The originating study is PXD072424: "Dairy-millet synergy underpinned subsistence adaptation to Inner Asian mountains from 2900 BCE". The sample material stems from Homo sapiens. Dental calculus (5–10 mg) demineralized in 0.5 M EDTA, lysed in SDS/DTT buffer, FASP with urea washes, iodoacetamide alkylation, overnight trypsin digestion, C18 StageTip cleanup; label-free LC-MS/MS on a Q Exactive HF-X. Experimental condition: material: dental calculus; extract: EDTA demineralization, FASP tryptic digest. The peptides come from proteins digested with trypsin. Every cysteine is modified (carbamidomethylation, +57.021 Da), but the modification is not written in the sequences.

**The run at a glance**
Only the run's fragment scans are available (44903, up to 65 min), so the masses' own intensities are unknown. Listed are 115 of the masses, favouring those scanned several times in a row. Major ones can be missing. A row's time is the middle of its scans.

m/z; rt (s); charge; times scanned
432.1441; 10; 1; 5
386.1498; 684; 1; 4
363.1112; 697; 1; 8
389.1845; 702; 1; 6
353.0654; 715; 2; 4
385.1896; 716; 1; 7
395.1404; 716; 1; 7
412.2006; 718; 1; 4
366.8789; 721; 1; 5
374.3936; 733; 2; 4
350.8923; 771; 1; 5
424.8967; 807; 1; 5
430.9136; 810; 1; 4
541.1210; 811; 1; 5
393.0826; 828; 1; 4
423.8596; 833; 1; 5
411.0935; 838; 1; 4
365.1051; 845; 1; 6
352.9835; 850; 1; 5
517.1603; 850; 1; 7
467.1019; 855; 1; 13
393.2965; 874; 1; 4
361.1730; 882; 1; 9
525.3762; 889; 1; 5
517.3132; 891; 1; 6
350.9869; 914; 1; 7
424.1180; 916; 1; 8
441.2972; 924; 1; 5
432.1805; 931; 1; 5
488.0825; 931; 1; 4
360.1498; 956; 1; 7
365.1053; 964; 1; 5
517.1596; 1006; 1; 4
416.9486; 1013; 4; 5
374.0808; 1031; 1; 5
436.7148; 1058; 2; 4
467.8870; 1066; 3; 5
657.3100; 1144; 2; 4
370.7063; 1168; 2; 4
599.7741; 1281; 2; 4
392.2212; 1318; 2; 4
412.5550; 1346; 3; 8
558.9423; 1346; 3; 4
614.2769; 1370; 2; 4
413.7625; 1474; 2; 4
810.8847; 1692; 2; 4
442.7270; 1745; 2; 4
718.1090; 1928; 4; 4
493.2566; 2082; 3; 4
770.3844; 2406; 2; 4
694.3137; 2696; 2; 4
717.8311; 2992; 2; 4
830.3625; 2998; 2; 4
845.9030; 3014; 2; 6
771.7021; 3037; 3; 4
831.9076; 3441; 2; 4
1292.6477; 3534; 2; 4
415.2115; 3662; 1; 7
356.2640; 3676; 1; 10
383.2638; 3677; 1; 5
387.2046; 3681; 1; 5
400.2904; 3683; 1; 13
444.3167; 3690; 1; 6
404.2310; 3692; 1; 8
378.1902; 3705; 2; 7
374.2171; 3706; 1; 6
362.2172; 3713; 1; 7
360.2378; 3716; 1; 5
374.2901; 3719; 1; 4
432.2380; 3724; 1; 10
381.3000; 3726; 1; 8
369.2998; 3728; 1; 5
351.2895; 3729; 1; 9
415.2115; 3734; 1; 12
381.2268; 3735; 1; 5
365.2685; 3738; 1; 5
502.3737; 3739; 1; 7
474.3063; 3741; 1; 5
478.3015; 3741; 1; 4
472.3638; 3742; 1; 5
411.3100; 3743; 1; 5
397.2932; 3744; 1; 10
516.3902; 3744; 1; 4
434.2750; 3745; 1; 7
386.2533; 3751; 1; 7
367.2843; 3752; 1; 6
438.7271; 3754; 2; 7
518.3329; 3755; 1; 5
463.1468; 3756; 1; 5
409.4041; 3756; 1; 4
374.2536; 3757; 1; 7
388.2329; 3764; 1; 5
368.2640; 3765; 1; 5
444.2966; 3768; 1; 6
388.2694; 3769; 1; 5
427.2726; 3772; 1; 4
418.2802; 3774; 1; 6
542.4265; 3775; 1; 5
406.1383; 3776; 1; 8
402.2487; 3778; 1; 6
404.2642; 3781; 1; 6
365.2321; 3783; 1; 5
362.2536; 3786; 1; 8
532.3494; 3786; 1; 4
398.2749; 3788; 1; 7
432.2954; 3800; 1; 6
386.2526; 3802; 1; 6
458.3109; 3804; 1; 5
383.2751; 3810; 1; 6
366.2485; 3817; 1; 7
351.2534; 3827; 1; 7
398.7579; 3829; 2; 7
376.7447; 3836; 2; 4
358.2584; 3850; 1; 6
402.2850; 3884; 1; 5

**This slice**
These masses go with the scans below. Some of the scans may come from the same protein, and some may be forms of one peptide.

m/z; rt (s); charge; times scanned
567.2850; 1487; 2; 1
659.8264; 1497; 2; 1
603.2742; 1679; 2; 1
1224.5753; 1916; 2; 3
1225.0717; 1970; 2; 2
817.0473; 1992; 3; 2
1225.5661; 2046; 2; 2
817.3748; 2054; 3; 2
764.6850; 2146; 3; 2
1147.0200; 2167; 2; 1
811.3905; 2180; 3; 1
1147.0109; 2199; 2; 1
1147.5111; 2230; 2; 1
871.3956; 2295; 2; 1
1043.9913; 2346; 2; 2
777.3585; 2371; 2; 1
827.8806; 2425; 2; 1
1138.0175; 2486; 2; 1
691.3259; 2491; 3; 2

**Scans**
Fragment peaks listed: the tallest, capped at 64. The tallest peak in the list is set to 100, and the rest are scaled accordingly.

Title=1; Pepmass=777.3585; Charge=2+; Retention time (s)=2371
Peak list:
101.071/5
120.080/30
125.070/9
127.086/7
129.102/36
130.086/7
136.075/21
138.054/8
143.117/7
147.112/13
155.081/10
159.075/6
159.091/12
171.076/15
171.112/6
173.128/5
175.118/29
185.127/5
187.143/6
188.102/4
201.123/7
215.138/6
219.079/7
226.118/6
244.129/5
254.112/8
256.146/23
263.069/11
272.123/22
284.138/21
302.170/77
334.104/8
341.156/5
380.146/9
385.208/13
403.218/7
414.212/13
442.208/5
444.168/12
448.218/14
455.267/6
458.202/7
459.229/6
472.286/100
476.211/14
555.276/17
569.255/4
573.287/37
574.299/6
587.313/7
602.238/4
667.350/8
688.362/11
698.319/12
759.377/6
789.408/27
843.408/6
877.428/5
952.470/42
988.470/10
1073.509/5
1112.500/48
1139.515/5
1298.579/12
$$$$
Rank 1: TGPWCYTTDPTVR
Confidence in the match: 99%
Source protein: Prothrombin (F2, P00734)
Matched peaks:
136.075  imm Y
159.075  b2
159.091  imm W
175.118  y1
414.212  a4
442.208  b4
444.168  PWC internal
472.286  y4
587.313  y5
602.238  b5
688.362  y6
698.319  y11++
789.408  y7
952.470  y8
1112.500  y9
1298.579  y10

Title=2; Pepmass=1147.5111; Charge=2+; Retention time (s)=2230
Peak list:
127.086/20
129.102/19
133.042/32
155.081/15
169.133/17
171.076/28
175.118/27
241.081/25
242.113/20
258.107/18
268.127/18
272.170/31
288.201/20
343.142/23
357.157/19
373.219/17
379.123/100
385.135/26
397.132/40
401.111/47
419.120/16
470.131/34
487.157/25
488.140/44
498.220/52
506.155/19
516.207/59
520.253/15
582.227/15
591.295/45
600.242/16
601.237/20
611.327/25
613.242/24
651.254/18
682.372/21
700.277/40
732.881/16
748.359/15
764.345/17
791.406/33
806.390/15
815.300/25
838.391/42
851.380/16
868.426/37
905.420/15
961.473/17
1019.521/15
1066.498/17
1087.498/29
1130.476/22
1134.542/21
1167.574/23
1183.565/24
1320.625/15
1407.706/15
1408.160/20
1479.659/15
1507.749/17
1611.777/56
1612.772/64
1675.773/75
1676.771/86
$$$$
Rank 1: Q[+0.9840]ECSIPVCGQDQ[+0.9840]VTVAM[+15.9949]TPR
Confidence in the match: 70%
Next best: QECSIPVCGQDQ[+0.9840]VTVAM[+15.9949]TPR as its M+1 isotope (prob. 30%)
The extra dalton could be deamidation or an isotope peak.
Source protein: Prothrombin (F2, P00734)
Matched peaks under the best match:
133.042  imm C(cam)
175.118  y1
241.081  b2-H2O
272.170  y2
357.157  PVC internal
373.219  y3
401.111  b3-H2O
419.120  b3
488.140  b4-H2O
506.155  b4
520.253  y4
591.295  y5
601.237  b5-H2O
791.406  y7
806.390  y15-CH4SO++
838.391  y15++
1019.521  y9
1134.542  y10
1479.659  y13
1611.777  y15-CH4SO
1612.772  y15-CH4SO 13C
1675.773  y15
1676.771  y15 13C

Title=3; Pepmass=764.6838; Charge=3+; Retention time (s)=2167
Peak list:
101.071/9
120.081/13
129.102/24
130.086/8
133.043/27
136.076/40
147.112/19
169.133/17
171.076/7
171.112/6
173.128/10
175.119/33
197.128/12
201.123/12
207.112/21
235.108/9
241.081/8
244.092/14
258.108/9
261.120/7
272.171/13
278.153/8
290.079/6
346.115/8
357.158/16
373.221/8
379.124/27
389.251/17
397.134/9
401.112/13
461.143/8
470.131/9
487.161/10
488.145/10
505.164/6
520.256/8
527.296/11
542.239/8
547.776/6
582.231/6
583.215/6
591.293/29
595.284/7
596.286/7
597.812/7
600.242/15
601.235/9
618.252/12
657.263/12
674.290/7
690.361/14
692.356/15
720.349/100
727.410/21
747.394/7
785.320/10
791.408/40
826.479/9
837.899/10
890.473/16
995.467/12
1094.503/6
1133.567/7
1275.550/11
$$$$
Rank 1: QECSIPVCGQDQVTVAM[+15.9949]TPR
Confidence in the match: 99%
Source protein: Prothrombin (F2, P00734)
Matched peaks:
101.071  a1
133.043  imm C(cam)
175.119  y1
241.081  b2-NH3
258.108  b2
272.171  y2
346.115  CGQ internal
357.158  PVC internal
373.221  y3
401.112  b3-NH3
461.143  CGQD internal
487.161  b4-H2O
488.145  b4-NH3
505.164  b4
520.256  y4
527.296  y5-CH4SO
542.239  PVCGQ internal
591.293  y5
600.242  b5-H2O
601.235  b5-NH3
618.252  b5
657.263  PVCGQD internal
690.361  y6
727.410  y7-CH4SO
791.408  y7
826.479  y8-CH4SO
837.899  y15++
890.473  y8
1133.567  y10

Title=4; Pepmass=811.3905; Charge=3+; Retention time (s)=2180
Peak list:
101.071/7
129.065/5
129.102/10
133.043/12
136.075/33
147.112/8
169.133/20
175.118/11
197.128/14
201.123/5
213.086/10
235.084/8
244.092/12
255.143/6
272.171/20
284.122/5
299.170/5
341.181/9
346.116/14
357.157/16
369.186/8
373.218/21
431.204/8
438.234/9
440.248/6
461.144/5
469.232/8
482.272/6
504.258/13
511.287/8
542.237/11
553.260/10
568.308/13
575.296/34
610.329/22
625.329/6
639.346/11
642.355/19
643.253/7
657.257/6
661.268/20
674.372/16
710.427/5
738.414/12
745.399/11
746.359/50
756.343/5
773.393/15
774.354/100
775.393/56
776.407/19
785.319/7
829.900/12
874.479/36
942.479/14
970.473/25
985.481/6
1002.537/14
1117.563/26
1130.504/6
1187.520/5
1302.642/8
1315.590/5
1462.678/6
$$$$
Against scan 3, the neutral mass is about 140.12 Da heavier. Shared peaks include that scan's y1, y2 and y3.
Rank 1: RQECSIPVCGQDQVTVAMTPR
Confidence in the match: 99%
Source protein: Prothrombin (F2, P00734)
Matched peaks:
101.071  imm Q
133.043  imm C(cam)
169.133  PV-CO internal
175.118  y1
197.128  PV internal
201.123  SI internal
244.092  QD internal
255.143  y2-NH3
272.171  y2
346.116  CGQ internal
357.157  PVC internal
373.218  y3
461.144  CGQD internal
504.258  y4
542.237  PVCGQ internal
575.296  y5
643.253  b5-H2O
661.268  b5
746.359  a6
756.343  b6-H2O
774.354  b6
829.900  y15++
874.479  y8
942.479  a8
970.473  b8
1002.537  y9
1117.563  y10
1130.504  b9
1187.520  b10
1302.642  y12
1315.590  b11
1462.678  y13

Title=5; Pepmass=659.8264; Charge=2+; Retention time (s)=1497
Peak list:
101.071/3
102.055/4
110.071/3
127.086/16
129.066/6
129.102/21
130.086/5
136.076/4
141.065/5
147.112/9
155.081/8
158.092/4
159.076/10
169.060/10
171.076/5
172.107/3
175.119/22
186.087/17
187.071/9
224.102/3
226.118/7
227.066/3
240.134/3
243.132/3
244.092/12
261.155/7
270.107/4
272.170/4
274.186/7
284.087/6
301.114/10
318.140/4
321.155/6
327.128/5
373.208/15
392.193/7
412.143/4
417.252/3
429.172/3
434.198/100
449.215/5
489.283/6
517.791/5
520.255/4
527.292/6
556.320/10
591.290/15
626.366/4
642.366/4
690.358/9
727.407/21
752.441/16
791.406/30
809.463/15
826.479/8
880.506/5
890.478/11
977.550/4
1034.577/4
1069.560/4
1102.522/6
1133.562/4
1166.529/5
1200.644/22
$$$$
Relative to scan 3, the neutral mass is about 973.39 Da lighter. The peaks in common include scan 3's y1, y2, y4, y5, y6, y7, y8 and y10.
Rank 1: GQDQVTVAM[+15.9949]TPR
Confidence in the match: 98%
Source protein: Prothrombin (F2, P00734)
Matched peaks:
101.071  imm Q
158.092  a2
169.060  b2-NH3
175.119  y1
186.087  b2
272.170  y2
284.087  b3-NH3
301.114  b3
412.143  b4-NH3
429.172  b4
520.255  y4
527.292  y5-CH4SO
591.290  y5
690.358  y6
727.407  y7-CH4SO
791.406  y7
826.479  y8-CH4SO
890.478  y8
1069.560  y10-CH4SO
1133.562  y10

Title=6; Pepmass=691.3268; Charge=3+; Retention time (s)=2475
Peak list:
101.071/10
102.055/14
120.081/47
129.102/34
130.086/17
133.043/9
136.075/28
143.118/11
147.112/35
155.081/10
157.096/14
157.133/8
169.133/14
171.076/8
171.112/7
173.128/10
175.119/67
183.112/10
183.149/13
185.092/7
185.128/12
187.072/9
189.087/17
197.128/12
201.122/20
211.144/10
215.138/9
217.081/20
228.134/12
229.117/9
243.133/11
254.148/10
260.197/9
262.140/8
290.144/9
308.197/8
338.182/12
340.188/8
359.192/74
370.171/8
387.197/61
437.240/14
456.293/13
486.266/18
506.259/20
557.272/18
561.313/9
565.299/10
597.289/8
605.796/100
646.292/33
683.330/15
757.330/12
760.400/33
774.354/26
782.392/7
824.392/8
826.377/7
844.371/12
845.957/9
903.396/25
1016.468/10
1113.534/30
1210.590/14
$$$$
Rank 1: SEGSSVN[+0.9840]LSPPLEQCVPDR
Confidence in the match: 90%
Source protein: Prothrombin (F2, P00734)
Matched peaks:
101.071  imm Q
102.055  imm E
133.043  imm C(cam)
157.096  SP-CO internal
169.133  VP-CO internal
173.128  LS-CO internal
175.119  y1
183.112  LS-H2O internal
183.149  PL-CO internal
185.092  SP internal
187.072  EG internal
189.087  a2
197.128  VP internal
201.122  LS internal
211.144  PL internal
215.138  LE-CO internal
217.081  b2
229.117  N[+0.9840]L internal
243.133  LE internal
290.144  y2
308.197  PPL internal
340.188  PLE internal
370.171  y3-NH3
387.197  y3
437.240  PPLE internal
486.266  y4
557.272  y9++
565.299  PPLEQ internal
597.289  y10-NH3++
605.796  y10++
646.292  y5
757.330  b8-H2O
774.354  y6
844.371  b9-H2O
903.396  y7
1113.534  y9
1210.590  y10

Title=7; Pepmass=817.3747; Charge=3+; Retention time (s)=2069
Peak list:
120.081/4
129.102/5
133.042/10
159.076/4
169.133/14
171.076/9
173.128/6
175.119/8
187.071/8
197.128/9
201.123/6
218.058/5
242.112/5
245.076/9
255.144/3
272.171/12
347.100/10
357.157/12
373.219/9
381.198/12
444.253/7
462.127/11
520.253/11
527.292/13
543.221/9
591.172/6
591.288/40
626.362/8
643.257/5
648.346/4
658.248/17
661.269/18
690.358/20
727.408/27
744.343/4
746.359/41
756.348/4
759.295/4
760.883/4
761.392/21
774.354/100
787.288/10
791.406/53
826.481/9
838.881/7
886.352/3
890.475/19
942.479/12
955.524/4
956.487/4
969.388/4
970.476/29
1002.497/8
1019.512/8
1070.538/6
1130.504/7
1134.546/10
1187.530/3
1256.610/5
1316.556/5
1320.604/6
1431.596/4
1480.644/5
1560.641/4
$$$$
Against scan 4, this peptide measures about 17.95 Da heavier. Shared peaks include that scan's b5, b6, b8, b9, b10, y1, y2 and y3. Shifted by that mass, divided by the ion's charge: that scan's y12 to 1320.604, y13 to 1480.644, y15++ to 838.881.
Rank 1: RQECSIPVCGQ[+0.9840]DQ[+0.9840]VTVAM[+15.9949]TPR
Confidence in the match: 99%
Source protein: Prothrombin (F2, P00734)
Matched peaks:
133.042  imm C(cam)
159.076  GQ[+0.9840]-CO internal
169.133  PV-CO internal
173.128  SI-CO internal
175.119  y1
187.071  GQ[+0.9840] internal
197.128  PV internal
201.123  SI internal
218.058  CG internal
245.076  Q[+0.9840]D internal
255.144  y2-NH3
272.171  y2
347.100  CGQ[+0.9840] internal
357.157  PVC internal
373.219  y3
462.127  CGQ[+0.9840]D internal
520.253  y4
527.292  y5-CH4SO
543.221  PVCGQ[+0.9840] internal
591.288  y5
626.362  y6-CH4SO
643.257  b5-H2O
658.248  PVCGQ[+0.9840]D internal
661.269  b5
690.358  y6
727.408  y7-CH4SO
746.359  a6
756.348  b6-H2O
774.354  b6
791.406  y7
826.481  y8-CH4SO
838.881  y15++
890.475  y8
942.479  a8
955.524  y9-CH4SO
970.476  b8
1002.497  y9-NH3
1019.512  y9
1070.538  y10-CH4SO
1130.504  b9
1134.546  y10
1187.530  b10
1256.610  y12-CH4SO
1320.604  y12
1431.596  b12
1480.644  y13
1560.641  b13

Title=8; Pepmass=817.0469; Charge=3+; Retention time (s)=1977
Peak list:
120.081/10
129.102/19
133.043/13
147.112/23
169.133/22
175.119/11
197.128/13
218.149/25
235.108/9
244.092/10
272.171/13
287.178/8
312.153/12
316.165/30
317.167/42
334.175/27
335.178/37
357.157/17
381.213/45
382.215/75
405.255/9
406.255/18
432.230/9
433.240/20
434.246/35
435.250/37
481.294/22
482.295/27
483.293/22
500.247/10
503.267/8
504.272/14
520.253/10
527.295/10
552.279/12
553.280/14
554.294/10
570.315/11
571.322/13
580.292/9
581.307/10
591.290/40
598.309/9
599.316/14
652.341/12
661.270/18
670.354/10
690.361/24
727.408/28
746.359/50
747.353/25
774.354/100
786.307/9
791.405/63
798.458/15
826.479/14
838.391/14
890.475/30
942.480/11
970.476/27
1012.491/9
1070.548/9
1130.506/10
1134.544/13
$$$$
Against scan 7, the neutral mass is about 0.98 Da lighter. Shared peaks include scan 7's y1, y2, y4, y5, y6, y7, y8 and y10. Shifted by that mass, divided by the ion's charge: scan 7's y15++ to 838.391.
Rank 1: RQECSIPVCGQDQ[+0.9840]VTVAM[+15.9949]TPR
Confidence in the match: 90%
Source protein: Prothrombin (F2, P00734)
Matched peaks:
133.043  imm C(cam)
175.119  y1
272.171  y2
357.157  PVC internal
520.253  y4
527.295  y5-CH4SO
591.290  y5
661.270  b5
690.361  y6
727.408  y7-CH4SO
746.359  a6
774.354  b6
791.405  y7
826.479  y8-CH4SO
838.391  y15++
890.475  y8
942.480  a8
970.476  b8
1070.548  y10-CH4SO
1130.506  b9
1134.544  y10

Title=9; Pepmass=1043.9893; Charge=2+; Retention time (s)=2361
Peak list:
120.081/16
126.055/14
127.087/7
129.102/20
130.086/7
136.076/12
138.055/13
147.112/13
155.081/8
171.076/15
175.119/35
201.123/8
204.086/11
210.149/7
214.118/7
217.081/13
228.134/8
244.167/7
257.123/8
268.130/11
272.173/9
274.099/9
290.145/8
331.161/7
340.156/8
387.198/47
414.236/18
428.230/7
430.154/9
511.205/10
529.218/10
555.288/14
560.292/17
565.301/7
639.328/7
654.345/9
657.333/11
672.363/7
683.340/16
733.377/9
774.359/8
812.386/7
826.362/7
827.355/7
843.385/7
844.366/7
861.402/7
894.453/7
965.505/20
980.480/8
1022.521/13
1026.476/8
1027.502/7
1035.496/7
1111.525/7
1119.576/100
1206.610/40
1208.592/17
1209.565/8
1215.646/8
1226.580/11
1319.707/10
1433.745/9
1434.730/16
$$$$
Rank 1: SEGSSVNLSPP[+15.9949]LEQCVPDR
Confidence in the match: 20%
Next best: SEGSSVNLSP[+15.9949]PLEQCVPDR (prob. 15%); anything else (prob. 65%)
The site of the modification is ambiguous.
Source protein: Prothrombin (F2, P00734), if the peptide is right
Matched peaks under the best match:
175.119  y1
217.081  b2
274.099  b3
290.145  y2
331.161  GSSV internal
387.198  y3
414.236  SVNL internal
430.154  b5-H2O
774.359  b8
843.385  b9-H2O
844.366  b9-NH3
1111.525  y9-H2O
1226.580  y10

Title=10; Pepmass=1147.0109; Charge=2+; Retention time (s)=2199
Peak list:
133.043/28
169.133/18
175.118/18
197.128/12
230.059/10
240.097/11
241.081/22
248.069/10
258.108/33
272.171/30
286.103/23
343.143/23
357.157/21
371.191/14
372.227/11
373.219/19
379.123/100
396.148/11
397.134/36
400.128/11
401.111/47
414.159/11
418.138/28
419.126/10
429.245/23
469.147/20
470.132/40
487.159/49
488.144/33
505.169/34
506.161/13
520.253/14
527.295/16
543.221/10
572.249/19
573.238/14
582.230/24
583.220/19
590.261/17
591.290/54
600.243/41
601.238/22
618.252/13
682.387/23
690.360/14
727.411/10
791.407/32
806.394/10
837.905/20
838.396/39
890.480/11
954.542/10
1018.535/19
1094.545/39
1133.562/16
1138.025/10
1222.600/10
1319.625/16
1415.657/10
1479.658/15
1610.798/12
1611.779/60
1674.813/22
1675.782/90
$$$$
Against scan 3, this peptide measures about 0.98 Da heavier. The peaks in common include that scan's y2, y3, y4, y5, y6, y7, y8 and y10. Moved by the same mass, divided by the ion's charge: that scan's y15++ to 838.396.
Rank 1: QECSIPVCGQ[+0.9840]DQVTVAM[+15.9949]TPR
Confidence in the match: 98%
Source protein: Prothrombin (F2, P00734)
Matched peaks:
133.043  imm C(cam)
169.133  PV-CO internal
175.118  y1
197.128  PV internal
230.059  CS-H2O internal
240.097  b2-H2O
241.081  b2-NH3
248.069  CS internal
258.108  b2
272.171  y2
357.157  PVC internal
373.219  y3
400.128  b3-H2O
401.111  b3-NH3
418.138  b3
487.159  b4-H2O
488.144  b4-NH3
505.169  b4
520.253  y4
527.295  y5-CH4SO
543.221  PVCGQ[+0.9840] internal
590.261  a5
591.290  y5
600.243  b5-H2O
618.252  b5
690.360  y6
727.411  y7-CH4SO
791.407  y7
806.394  y15-CH4SO++
838.396  y15++
890.480  y8
954.542  y9-CH4SO
1018.535  y9
1133.562  y10
1319.625  y12
1415.657  y13-CH4SO
1479.658  y13
1611.779  y15-CH4SO
1675.782  y15

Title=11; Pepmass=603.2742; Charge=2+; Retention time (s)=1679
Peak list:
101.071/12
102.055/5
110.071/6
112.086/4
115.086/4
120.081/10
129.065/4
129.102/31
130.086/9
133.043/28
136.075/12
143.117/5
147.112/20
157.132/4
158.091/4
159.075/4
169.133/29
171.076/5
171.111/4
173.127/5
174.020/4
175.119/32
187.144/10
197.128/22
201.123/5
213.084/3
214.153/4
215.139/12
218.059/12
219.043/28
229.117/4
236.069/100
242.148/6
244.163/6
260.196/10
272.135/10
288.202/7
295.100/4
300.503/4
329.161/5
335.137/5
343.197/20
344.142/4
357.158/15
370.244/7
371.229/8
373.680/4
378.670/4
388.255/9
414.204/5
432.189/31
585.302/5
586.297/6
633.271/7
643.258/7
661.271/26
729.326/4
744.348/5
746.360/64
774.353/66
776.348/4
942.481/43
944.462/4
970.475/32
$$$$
Compared with scan 4, the neutral mass is about 1226.62 Da lighter. Recurring here: that scan's b5, b6 and b8. Moved by the same mass: scan 4's y13 to 236.069 (y2 here).
Rank 1: RQECSIPVCG
Confidence in the match: 99%
Source protein: Prothrombin (F2, P00734)
Matched peaks:
101.071  imm Q
102.055  imm E
112.086  imm R-NH3
133.043  imm C(cam)
218.059  y2-H2O
236.069  y2
335.137  y3
357.158  PVC internal
414.204  b3
432.189  y4
633.271  a5
643.258  b5-H2O
661.271  b5
746.360  a6
774.353  b6
942.481  a8
970.475  b8

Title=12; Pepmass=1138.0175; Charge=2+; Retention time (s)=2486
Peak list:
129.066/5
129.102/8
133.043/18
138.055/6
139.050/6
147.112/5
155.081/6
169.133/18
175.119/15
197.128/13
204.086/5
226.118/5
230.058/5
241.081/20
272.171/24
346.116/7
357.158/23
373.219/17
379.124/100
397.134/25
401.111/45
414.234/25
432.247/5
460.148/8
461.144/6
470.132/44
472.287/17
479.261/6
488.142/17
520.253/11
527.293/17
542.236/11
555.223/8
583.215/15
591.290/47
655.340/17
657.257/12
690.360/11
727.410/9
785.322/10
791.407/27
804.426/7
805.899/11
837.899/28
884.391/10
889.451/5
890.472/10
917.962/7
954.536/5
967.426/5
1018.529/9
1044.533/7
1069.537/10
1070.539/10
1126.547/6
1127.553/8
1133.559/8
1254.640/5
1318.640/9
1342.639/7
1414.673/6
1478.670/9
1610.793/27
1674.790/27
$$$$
Against scan 3, this peptide measures about 17.01 Da lighter. The peaks in common include that scan's y3, y4, y5, y6, y7, y8, y10 and y15++. Moved by the same mass: that scan's b4 to 488.142.
Rank 1: [-17.0265]-QECSIPVCGQDQVTVAM[+15.9949]TPR
Confidence in the match: 99%
Source protein: Prothrombin (F2, P00734)
Matched peaks:
133.043  imm C(cam)
169.133  PV-CO internal
175.119  y1
197.128  PV internal
241.081  b2
272.171  y2
346.116  CGQ internal
357.158  PVC internal
373.219  y3
401.111  b3
460.148  a4
461.144  CGQD internal
470.132  b4-H2O
488.142  b4
520.253  y4
527.293  y5-CH4SO
542.236  PVCGQ internal
583.215  b5-H2O
591.290  y5
690.360  y6
727.410  y7-CH4SO
791.407  y7
805.899  y15-CH4SO++
837.899  y15++
890.472  y8
954.536  y9-CH4SO
1018.529  y9
1133.559  y10
1254.640  y12-CH4SO
1318.640  y12
1414.673  y13-CH4SO
1478.670  y13
1610.793  y15-CH4SO
1674.790  y15

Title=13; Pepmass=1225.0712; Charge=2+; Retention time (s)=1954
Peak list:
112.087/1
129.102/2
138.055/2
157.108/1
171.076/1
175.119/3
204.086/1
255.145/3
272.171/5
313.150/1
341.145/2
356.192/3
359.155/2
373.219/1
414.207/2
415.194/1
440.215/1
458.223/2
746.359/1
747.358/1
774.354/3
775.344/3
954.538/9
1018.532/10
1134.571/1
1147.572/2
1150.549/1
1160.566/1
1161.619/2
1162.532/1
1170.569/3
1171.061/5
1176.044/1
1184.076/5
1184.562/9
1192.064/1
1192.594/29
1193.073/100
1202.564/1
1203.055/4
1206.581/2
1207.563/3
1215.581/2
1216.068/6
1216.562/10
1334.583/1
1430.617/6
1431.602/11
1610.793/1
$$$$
Rank 1: RQECSIPVCGQDQVTVAM[+15.9949]TPR as its M+1 isotope
Confidence in the match: 55%
Next best: RQECSIPVCGQ[+0.9840]DQVTVAM[+15.9949]TPR (prob. 20%); RQ[+0.9840]ECSIPVCGQDQVTVAM[+15.9949]TPR (prob. 10%); anything else (prob. 15%)
Source protein: Prothrombin (F2, P00734)
Matched peaks under the best match:
112.087  imm R-NH3
157.108  y1-H2O
175.119  y1
255.145  y2-NH3
272.171  y2
356.192  y3-NH3
373.219  y3
414.207  b3
746.359  a6
747.358  a6 13C
774.354  b6
954.538  y9-CH4SO
1018.532  y9
1216.068  precursor-NH3++
1216.562  precursor-NH3++ 13C
1430.617  b12
1610.793  y15-CH4SO

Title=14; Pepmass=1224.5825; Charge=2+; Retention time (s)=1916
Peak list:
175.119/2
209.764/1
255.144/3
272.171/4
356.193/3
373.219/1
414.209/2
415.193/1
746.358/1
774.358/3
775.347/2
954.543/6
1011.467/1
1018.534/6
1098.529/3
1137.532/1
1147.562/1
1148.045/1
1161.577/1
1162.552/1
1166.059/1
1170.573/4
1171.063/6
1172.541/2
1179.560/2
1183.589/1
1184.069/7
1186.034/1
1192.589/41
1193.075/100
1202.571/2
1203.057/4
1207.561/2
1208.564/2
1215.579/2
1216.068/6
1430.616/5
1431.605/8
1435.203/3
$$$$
Compared with scan 8, this peptide measures about 0.97 Da lighter. Shared peaks include that scan's b6, y1 and y2.
Rank 1: RQECSIPVCGQDQVTVAM[+15.9949]TPR
Confidence in the match: 90%
Source protein: Prothrombin (F2, P00734)
Matched peaks:
175.119  y1
255.144  y2-NH3
272.171  y2
356.193  y3-NH3
373.219  y3
414.209  b3
746.358  a6
774.358  b6
954.543  y9-CH4SO
1018.534  y9
1215.579  precursor-H2O++
1216.068  precursor-NH3++
1430.616  b12

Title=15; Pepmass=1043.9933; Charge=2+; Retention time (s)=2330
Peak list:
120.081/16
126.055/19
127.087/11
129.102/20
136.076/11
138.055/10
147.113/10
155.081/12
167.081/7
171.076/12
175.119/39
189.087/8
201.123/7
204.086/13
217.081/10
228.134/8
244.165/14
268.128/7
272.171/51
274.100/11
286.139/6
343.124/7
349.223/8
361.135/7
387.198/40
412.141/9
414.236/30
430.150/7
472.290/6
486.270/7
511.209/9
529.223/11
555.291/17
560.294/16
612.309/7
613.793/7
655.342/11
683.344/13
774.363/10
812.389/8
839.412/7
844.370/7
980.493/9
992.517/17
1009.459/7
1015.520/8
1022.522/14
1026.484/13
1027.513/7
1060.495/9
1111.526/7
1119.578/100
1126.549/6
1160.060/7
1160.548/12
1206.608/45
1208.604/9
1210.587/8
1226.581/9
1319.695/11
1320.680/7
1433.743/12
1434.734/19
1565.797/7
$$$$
Rank 1: SEGSSVNLSPP[+15.9949]LEQCVPDR
Confidence in the match: 20%
Next best: SEGSSVNLSP[+15.9949]PLEQCVPDR (prob. 15%); anything else (prob. 65%)
The site of the modification is ambiguous.
Source protein: Prothrombin (F2, P00734), if the peptide is right
Matched peaks under the best match:
175.119  y1
189.087  a2
217.081  b2
274.100  b3
343.124  b4-H2O
361.135  b4
387.198  y3
414.236  SVNL internal
486.270  y4
529.223  b6-H2O
613.793  y10++
774.363  b8
844.370  b9-NH3
1111.526  y9-H2O
1226.581  y10

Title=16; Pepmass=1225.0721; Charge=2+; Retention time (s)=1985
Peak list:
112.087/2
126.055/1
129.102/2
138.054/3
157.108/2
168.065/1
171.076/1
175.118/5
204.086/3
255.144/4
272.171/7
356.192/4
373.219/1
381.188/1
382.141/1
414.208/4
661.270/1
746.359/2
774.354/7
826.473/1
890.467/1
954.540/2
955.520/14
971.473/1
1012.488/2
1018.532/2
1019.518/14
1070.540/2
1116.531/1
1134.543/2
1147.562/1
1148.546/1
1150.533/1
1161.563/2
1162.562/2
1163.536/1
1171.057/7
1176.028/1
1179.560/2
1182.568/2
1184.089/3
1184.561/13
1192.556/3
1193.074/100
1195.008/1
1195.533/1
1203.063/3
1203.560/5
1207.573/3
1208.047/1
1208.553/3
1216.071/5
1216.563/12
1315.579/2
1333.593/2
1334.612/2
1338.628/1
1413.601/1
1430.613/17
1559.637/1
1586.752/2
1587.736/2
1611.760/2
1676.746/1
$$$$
Same neutral mass as scan 8, in a different charge state and at about the same time. Recurring here: scan 8's b5, b6, y1, y2, y8 and y10.
Rank 1: RQECSIPVCGQDQ[+0.9840]VTVAM[+15.9949]TPR
Confidence in the match: 80%
Next best: RQECSIPVCGQDQVTVAM[+15.9949]TPR as its M+1 isotope (prob. 10%)
The extra dalton could be deamidation or an isotope peak.
Source protein: Prothrombin (F2, P00734)
Matched peaks under the best match:
112.087  imm R-NH3
157.108  y1-H2O
175.118  y1
255.144  y2-NH3
272.171  y2
356.192  y3-NH3
373.219  y3
414.208  b3
661.270  b5
746.359  a6
774.354  b6
826.473  y8-CH4SO
890.467  y8
955.520  y9-CH4SO
1019.518  y9
1070.540  y10-CH4SO
1116.531  y10-H2O
1134.543  y10
1315.579  b11
1430.613  b12

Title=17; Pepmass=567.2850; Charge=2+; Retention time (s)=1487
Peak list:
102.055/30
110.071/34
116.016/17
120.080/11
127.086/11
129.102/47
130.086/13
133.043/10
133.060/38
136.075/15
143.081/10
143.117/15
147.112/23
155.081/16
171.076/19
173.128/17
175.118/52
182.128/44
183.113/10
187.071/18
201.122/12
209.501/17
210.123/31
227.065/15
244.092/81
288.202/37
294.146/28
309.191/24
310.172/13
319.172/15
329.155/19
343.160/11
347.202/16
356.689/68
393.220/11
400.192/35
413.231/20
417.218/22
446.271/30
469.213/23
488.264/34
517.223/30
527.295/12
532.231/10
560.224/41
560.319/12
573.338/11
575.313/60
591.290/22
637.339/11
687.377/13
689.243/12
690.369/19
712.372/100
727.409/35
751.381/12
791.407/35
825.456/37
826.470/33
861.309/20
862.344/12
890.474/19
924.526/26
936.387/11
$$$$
Relative to scan 5, the neutral mass is about 185.08 Da lighter. Shared peaks include scan 5's y1, y5, y7 and y8. Moved by the same mass: that scan's b4 to 244.092 (b2 here).
Rank 1: DQVTVAM[+15.9949]TPR
Confidence in the match: 90%
Next best: DQVTVAMTP[+15.9949]R (prob. 10%)
The site of the modification is ambiguous.
Source protein: Prothrombin (F2, P00734)
Matched peaks under the best match:
175.118  y1
227.065  b2-NH3
244.092  b2
343.160  b3
527.295  y5-CH4SO
591.290  y5
727.409  y7-CH4SO
791.407  y7
826.470  y8-CH4SO
890.474  y8

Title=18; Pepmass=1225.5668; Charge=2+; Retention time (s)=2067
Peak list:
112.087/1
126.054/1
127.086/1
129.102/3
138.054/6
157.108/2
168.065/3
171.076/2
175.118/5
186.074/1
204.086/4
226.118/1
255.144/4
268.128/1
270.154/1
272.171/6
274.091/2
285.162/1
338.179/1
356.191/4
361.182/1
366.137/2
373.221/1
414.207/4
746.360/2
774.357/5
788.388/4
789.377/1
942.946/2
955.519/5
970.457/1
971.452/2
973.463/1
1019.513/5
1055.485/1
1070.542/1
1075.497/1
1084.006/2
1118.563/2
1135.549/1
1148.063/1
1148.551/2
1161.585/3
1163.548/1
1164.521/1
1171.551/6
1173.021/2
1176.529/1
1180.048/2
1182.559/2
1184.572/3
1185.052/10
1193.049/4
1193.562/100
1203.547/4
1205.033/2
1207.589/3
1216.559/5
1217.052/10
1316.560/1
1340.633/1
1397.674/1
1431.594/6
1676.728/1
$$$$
Same neutral mass as scan 7, at another charge and at about the same time. Recurring here: scan 7's b6, b12, y1, y2, y3 and y9.
Rank 1: RQECSIPVCGQ[+0.9840]DQ[+0.9840]VTVAM[+15.9949]TPR
Confidence in the match: 55%
Next best: RQECSIPVCGQ[+0.9840]DQVTVAM[+15.9949]TPR as its M+1 isotope (prob. 25%); anything else (prob. 20%)
The extra dalton could be deamidation or an isotope peak.
Source protein: Prothrombin (F2, P00734), if the peptide is right
Matched peaks under the best match:
112.087  imm R-NH3
157.108  y1-H2O
175.118  y1
255.144  y2-NH3
272.171  y2
285.162  b2
356.191  y3-NH3
373.221  y3
414.207  b3
746.360  a6
774.357  b6
955.519  y9-CH4SO
1019.513  y9
1070.542  y10-CH4SO
1193.562  precursor-CH4SO++
1216.559  precursor-H2O++
1217.052  precursor-NH3++
1316.560  b11
1431.594  b12

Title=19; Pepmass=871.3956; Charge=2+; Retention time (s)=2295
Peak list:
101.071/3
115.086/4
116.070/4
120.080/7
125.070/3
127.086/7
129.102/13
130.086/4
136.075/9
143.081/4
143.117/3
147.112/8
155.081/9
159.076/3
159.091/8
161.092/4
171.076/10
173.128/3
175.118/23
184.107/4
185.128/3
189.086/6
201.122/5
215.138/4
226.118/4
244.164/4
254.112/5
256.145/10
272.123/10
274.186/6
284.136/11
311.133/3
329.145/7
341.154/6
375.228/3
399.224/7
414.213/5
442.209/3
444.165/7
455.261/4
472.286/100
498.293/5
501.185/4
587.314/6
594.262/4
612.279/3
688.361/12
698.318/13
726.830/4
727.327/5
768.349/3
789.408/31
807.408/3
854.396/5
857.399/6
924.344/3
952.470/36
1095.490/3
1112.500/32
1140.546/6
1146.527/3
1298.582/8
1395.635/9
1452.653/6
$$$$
Compared with scan 1, this peptide measures about 188.07 Da heavier. Shared peaks include scan 1's y4, y5, y6, y7, y8, y9, y10 and y11++.
Rank 1: STTGPWCYTTDPTVR
Confidence in the match: 99%
Source protein: Prothrombin (F2, P00734)
Matched peaks:
127.086  GP-CO internal
136.075  imm Y
155.081  GP internal
159.076  TG internal
159.091  imm W
161.092  a2
171.076  b2-H2O
173.128  TV-CO internal
175.118  y1
189.086  b2
201.122  TV internal
256.145  PW-CO internal
272.123  b3-H2O
274.186  y2
284.136  PW internal
329.145  b4-H2O
442.209  TGPW internal
444.165  PWC internal
455.261  y4-NH3
472.286  y4
587.314  y5
612.279  b6-H2O
688.361  y6
698.318  y11++
726.830  y12++
727.327  y12++ 13C
768.349  y13-H2O++
789.408  y7
952.470  y8
1112.500  y9
1298.582  y10
1395.635  y11
1452.653  y12

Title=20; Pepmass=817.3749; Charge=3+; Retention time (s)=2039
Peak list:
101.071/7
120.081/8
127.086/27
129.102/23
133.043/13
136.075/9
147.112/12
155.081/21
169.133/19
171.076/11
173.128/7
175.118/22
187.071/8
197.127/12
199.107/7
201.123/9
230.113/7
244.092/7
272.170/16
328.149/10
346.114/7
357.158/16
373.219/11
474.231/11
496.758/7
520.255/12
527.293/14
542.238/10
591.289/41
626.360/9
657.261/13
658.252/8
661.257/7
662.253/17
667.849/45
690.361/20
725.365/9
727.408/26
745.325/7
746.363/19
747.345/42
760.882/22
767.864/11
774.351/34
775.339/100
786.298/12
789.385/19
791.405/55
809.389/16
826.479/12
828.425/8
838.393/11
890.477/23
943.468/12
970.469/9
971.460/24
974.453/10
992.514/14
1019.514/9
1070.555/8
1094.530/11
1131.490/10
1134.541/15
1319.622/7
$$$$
Same precursor as scan 7. A modification may sit on another residue here, which would move the fragments between the two sites. Shared peaks include that scan's y3, y4, y5, y6, y7, y8, y9 and y10.
Rank 1: RQ[+0.9840]ECSIPVCGQDQ[+0.9840]VTVAM[+15.9949]TPR
Confidence in the match: 95%
Source protein: Prothrombin (F2, P00734)
Matched peaks:
101.071  imm Q
133.043  imm C(cam)
175.118  y1
272.170  y2
346.114  CGQ internal
357.158  PVC internal
373.219  y3
520.255  y4
527.293  y5-CH4SO
542.238  PVCGQ internal
591.289  y5
626.360  y6-CH4SO
657.261  PVCGQD internal
662.253  b5
690.361  y6
727.408  y7-CH4SO
747.345  a6
775.339  b6
791.405  y7
826.479  y8-CH4SO
838.393  y15++
890.477  y8
943.468  a8
971.460  b8
1019.514  y9
1131.490  b9
1134.541  y10
1319.622  y12

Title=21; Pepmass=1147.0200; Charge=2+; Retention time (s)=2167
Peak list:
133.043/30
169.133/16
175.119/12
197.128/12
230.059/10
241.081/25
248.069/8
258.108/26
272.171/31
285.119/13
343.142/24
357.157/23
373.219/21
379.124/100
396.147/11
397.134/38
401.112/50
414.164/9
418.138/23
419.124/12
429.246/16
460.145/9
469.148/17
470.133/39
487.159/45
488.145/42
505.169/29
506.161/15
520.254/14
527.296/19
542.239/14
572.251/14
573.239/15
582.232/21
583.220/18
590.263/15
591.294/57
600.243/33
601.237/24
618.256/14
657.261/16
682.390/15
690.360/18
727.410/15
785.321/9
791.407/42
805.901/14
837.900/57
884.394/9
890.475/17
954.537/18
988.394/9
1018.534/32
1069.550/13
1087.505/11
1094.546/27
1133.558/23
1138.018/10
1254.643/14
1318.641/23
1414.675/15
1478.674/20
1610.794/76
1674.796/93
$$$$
Rank 1: QECSIPVCGQDQVTVAM[+15.9949]TPR as its M+1 isotope
Confidence in the match: 90%
Source protein: Prothrombin (F2, P00734)
Matched peaks:
133.043  imm C(cam)
169.133  PV-CO internal
175.119  y1
197.128  PV internal
230.059  CS-H2O internal
241.081  b2-NH3
248.069  CS internal
258.108  b2
272.171  y2
357.157  PVC internal
373.219  y3
401.112  b3-NH3
418.138  b3
487.159  b4-H2O
488.145  b4-NH3
505.169  b4
520.254  y4
527.296  y5-CH4SO
542.239  PVCGQ internal
590.263  a5
591.294  y5
600.243  b5-H2O
618.256  b5
657.261  PVCGQD internal
690.360  y6
727.410  y7-CH4SO
791.407  y7
805.901  y15-CH4SO++
837.900  y15++
890.475  y8
954.537  y9-CH4SO
1018.534  y9
1133.558  y10
1138.018  precursor-NH3++
1254.643  y12-CH4SO
1318.641  y12
1414.675  y13-CH4SO
1478.674  y13
1610.794  y15-CH4SO
1674.796  y15

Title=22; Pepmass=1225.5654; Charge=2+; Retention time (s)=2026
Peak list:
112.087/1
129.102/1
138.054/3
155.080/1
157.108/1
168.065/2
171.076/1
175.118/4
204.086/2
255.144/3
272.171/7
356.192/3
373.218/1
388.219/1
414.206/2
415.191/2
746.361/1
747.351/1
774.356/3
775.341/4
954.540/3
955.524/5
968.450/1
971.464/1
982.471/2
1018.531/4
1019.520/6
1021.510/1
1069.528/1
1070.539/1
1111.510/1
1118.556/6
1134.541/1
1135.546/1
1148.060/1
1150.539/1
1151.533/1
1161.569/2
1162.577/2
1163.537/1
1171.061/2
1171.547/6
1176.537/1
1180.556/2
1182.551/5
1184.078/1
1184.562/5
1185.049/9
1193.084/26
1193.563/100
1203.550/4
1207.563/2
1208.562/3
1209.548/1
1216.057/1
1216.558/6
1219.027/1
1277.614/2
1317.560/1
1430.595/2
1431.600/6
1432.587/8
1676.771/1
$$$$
Rank 1: RQ[+0.9840]ECSIPVCGQDQVTVAM[+15.9949]TPR as its M+1 isotope
Confidence in the match: 30%
Next best: RQ[+0.9840]ECSIPVCGQDQ[+0.9840]VTVAM[+15.9949]TPR (prob. 20%); RQECSIPVCGQ[+0.9840]DQ[+0.9840]VTVAM[+15.9949]TPR (prob. 15%); RQECSIPVCGQDQ[+0.9840]VTVAM[+15.9949]TPR as its M+1 isotope (prob. 10%); anything else (prob. 25%)
Source protein: Prothrombin (F2, P00734), if the peptide is right
Matched peaks under the best match:
112.087  imm R-NH3
157.108  y1-H2O
175.118  y1
255.144  y2-NH3
272.171  y2
356.192  y3-NH3
373.218  y3
415.191  b3
775.341  b6
954.540  y9-CH4SO
971.464  b8
1018.531  y9
1216.057  precursor-H2O++
1216.558  precursor-NH3++
1431.600  b12

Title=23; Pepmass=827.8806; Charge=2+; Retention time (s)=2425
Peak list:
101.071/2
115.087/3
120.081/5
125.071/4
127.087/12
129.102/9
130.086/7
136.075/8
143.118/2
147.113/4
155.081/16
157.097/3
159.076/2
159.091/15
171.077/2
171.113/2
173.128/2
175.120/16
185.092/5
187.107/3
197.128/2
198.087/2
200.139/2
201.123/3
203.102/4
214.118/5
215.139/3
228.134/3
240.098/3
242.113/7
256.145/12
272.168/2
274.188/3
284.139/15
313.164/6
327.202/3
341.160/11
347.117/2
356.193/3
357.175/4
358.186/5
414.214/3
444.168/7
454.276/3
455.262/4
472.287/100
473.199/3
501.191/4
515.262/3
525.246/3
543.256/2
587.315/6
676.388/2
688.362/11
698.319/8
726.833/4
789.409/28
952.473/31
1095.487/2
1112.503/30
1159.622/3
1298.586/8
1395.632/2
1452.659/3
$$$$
Compared with scan 19, the neutral mass is about 87.03 Da lighter. The peaks in common include that scan's y7, y8, y9, y10, y11, y11++, y12 and y12++.
Rank 1: TTGPWCYTTDPTVR
Confidence in the match: 99%
Source protein: Prothrombin (F2, P00734)
Matched peaks:
127.087  GP-CO internal
136.075  imm Y
155.081  GP internal
159.076  TG internal
159.091  imm W
173.128  TV-CO internal
175.120  y1
185.092  b2-H2O
201.123  TV internal
203.102  b2
242.113  b3-H2O
256.145  PW-CO internal
274.188  y2
284.139  PW internal
341.160  GPW internal
347.117  WC internal
357.175  b4
444.168  PWC internal
454.276  y4-H2O
455.262  y4-NH3
472.287  y4
501.191  GPWC internal
515.262  a5
525.246  b5-H2O
543.256  b5
587.315  y5
688.362  y6
698.319  y11++
726.833  y12++
789.409  y7
952.473  y8
1095.487  y9-NH3
1112.503  y9
1298.586  y10
1395.632  y11
1452.659  y12

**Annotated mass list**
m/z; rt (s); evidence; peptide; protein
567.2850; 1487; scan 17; DQVTVAM[+15.9949]TPR (site uncertain); F2
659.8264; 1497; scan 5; GQDQVTVAM[+15.9949]TPR; F2
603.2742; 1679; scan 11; RQECSIPVCG; F2
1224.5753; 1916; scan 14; RQECSIPVCGQDQVTVAM[+15.9949]TPR; F2
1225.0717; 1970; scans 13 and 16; RQECSIPVCGQDQ[+0.9840]VTVAM[+15.9949]TPR (uncertain); F2
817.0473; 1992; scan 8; RQECSIPVCGQDQ[+0.9840]VTVAM[+15.9949]TPR; F2
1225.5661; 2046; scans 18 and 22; RQECSIPVCGQ[+0.9840]DQ[+0.9840]VTVAM[+15.9949]TPR (uncertain); F2, if the peptide is right
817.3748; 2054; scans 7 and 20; RQECSIPVCGQ[+0.9840]DQ[+0.9840]VTVAM[+15.9949]TPR; F2
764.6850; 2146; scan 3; QECSIPVCGQDQVTVAM[+15.9949]TPR; F2
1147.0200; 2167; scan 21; QECSIPVCGQDQVTVAM[+15.9949]TPR as its M+1 isotope; F2
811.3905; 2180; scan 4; RQECSIPVCGQDQVTVAMTPR; F2
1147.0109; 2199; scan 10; QECSIPVCGQ[+0.9840]DQVTVAM[+15.9949]TPR; F2
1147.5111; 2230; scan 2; Q[+0.9840]ECSIPVCGQDQ[+0.9840]VTVAM[+15.9949]TPR (uncertain); F2
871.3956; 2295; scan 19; STTGPWCYTTDPTVR; F2
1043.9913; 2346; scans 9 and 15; SEGSSVNLSPP[+15.9949]LEQCVPDR (only a guess); F2, if the peptide is right
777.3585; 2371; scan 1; TGPWCYTTDPTVR; F2
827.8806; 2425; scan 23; TTGPWCYTTDPTVR; F2
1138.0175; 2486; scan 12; [-17.0265]-QECSIPVCGQDQVTVAM[+15.9949]TPR; F2
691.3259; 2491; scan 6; SEGSSVN[+0.9840]LSPPLEQCVPDR; F2

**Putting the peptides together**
- Scans 1, 2, 3, 4, 5, 6, 7, 8, 10, 11, 12, 13, 14, 16, 17, 19, 20, 21 and 23: 9 peptides of Prothrombin (F2, P00734). These scans cover residues 163-217 of its 622 residues. Scans 9, 15, 18 and 22 may belong here too.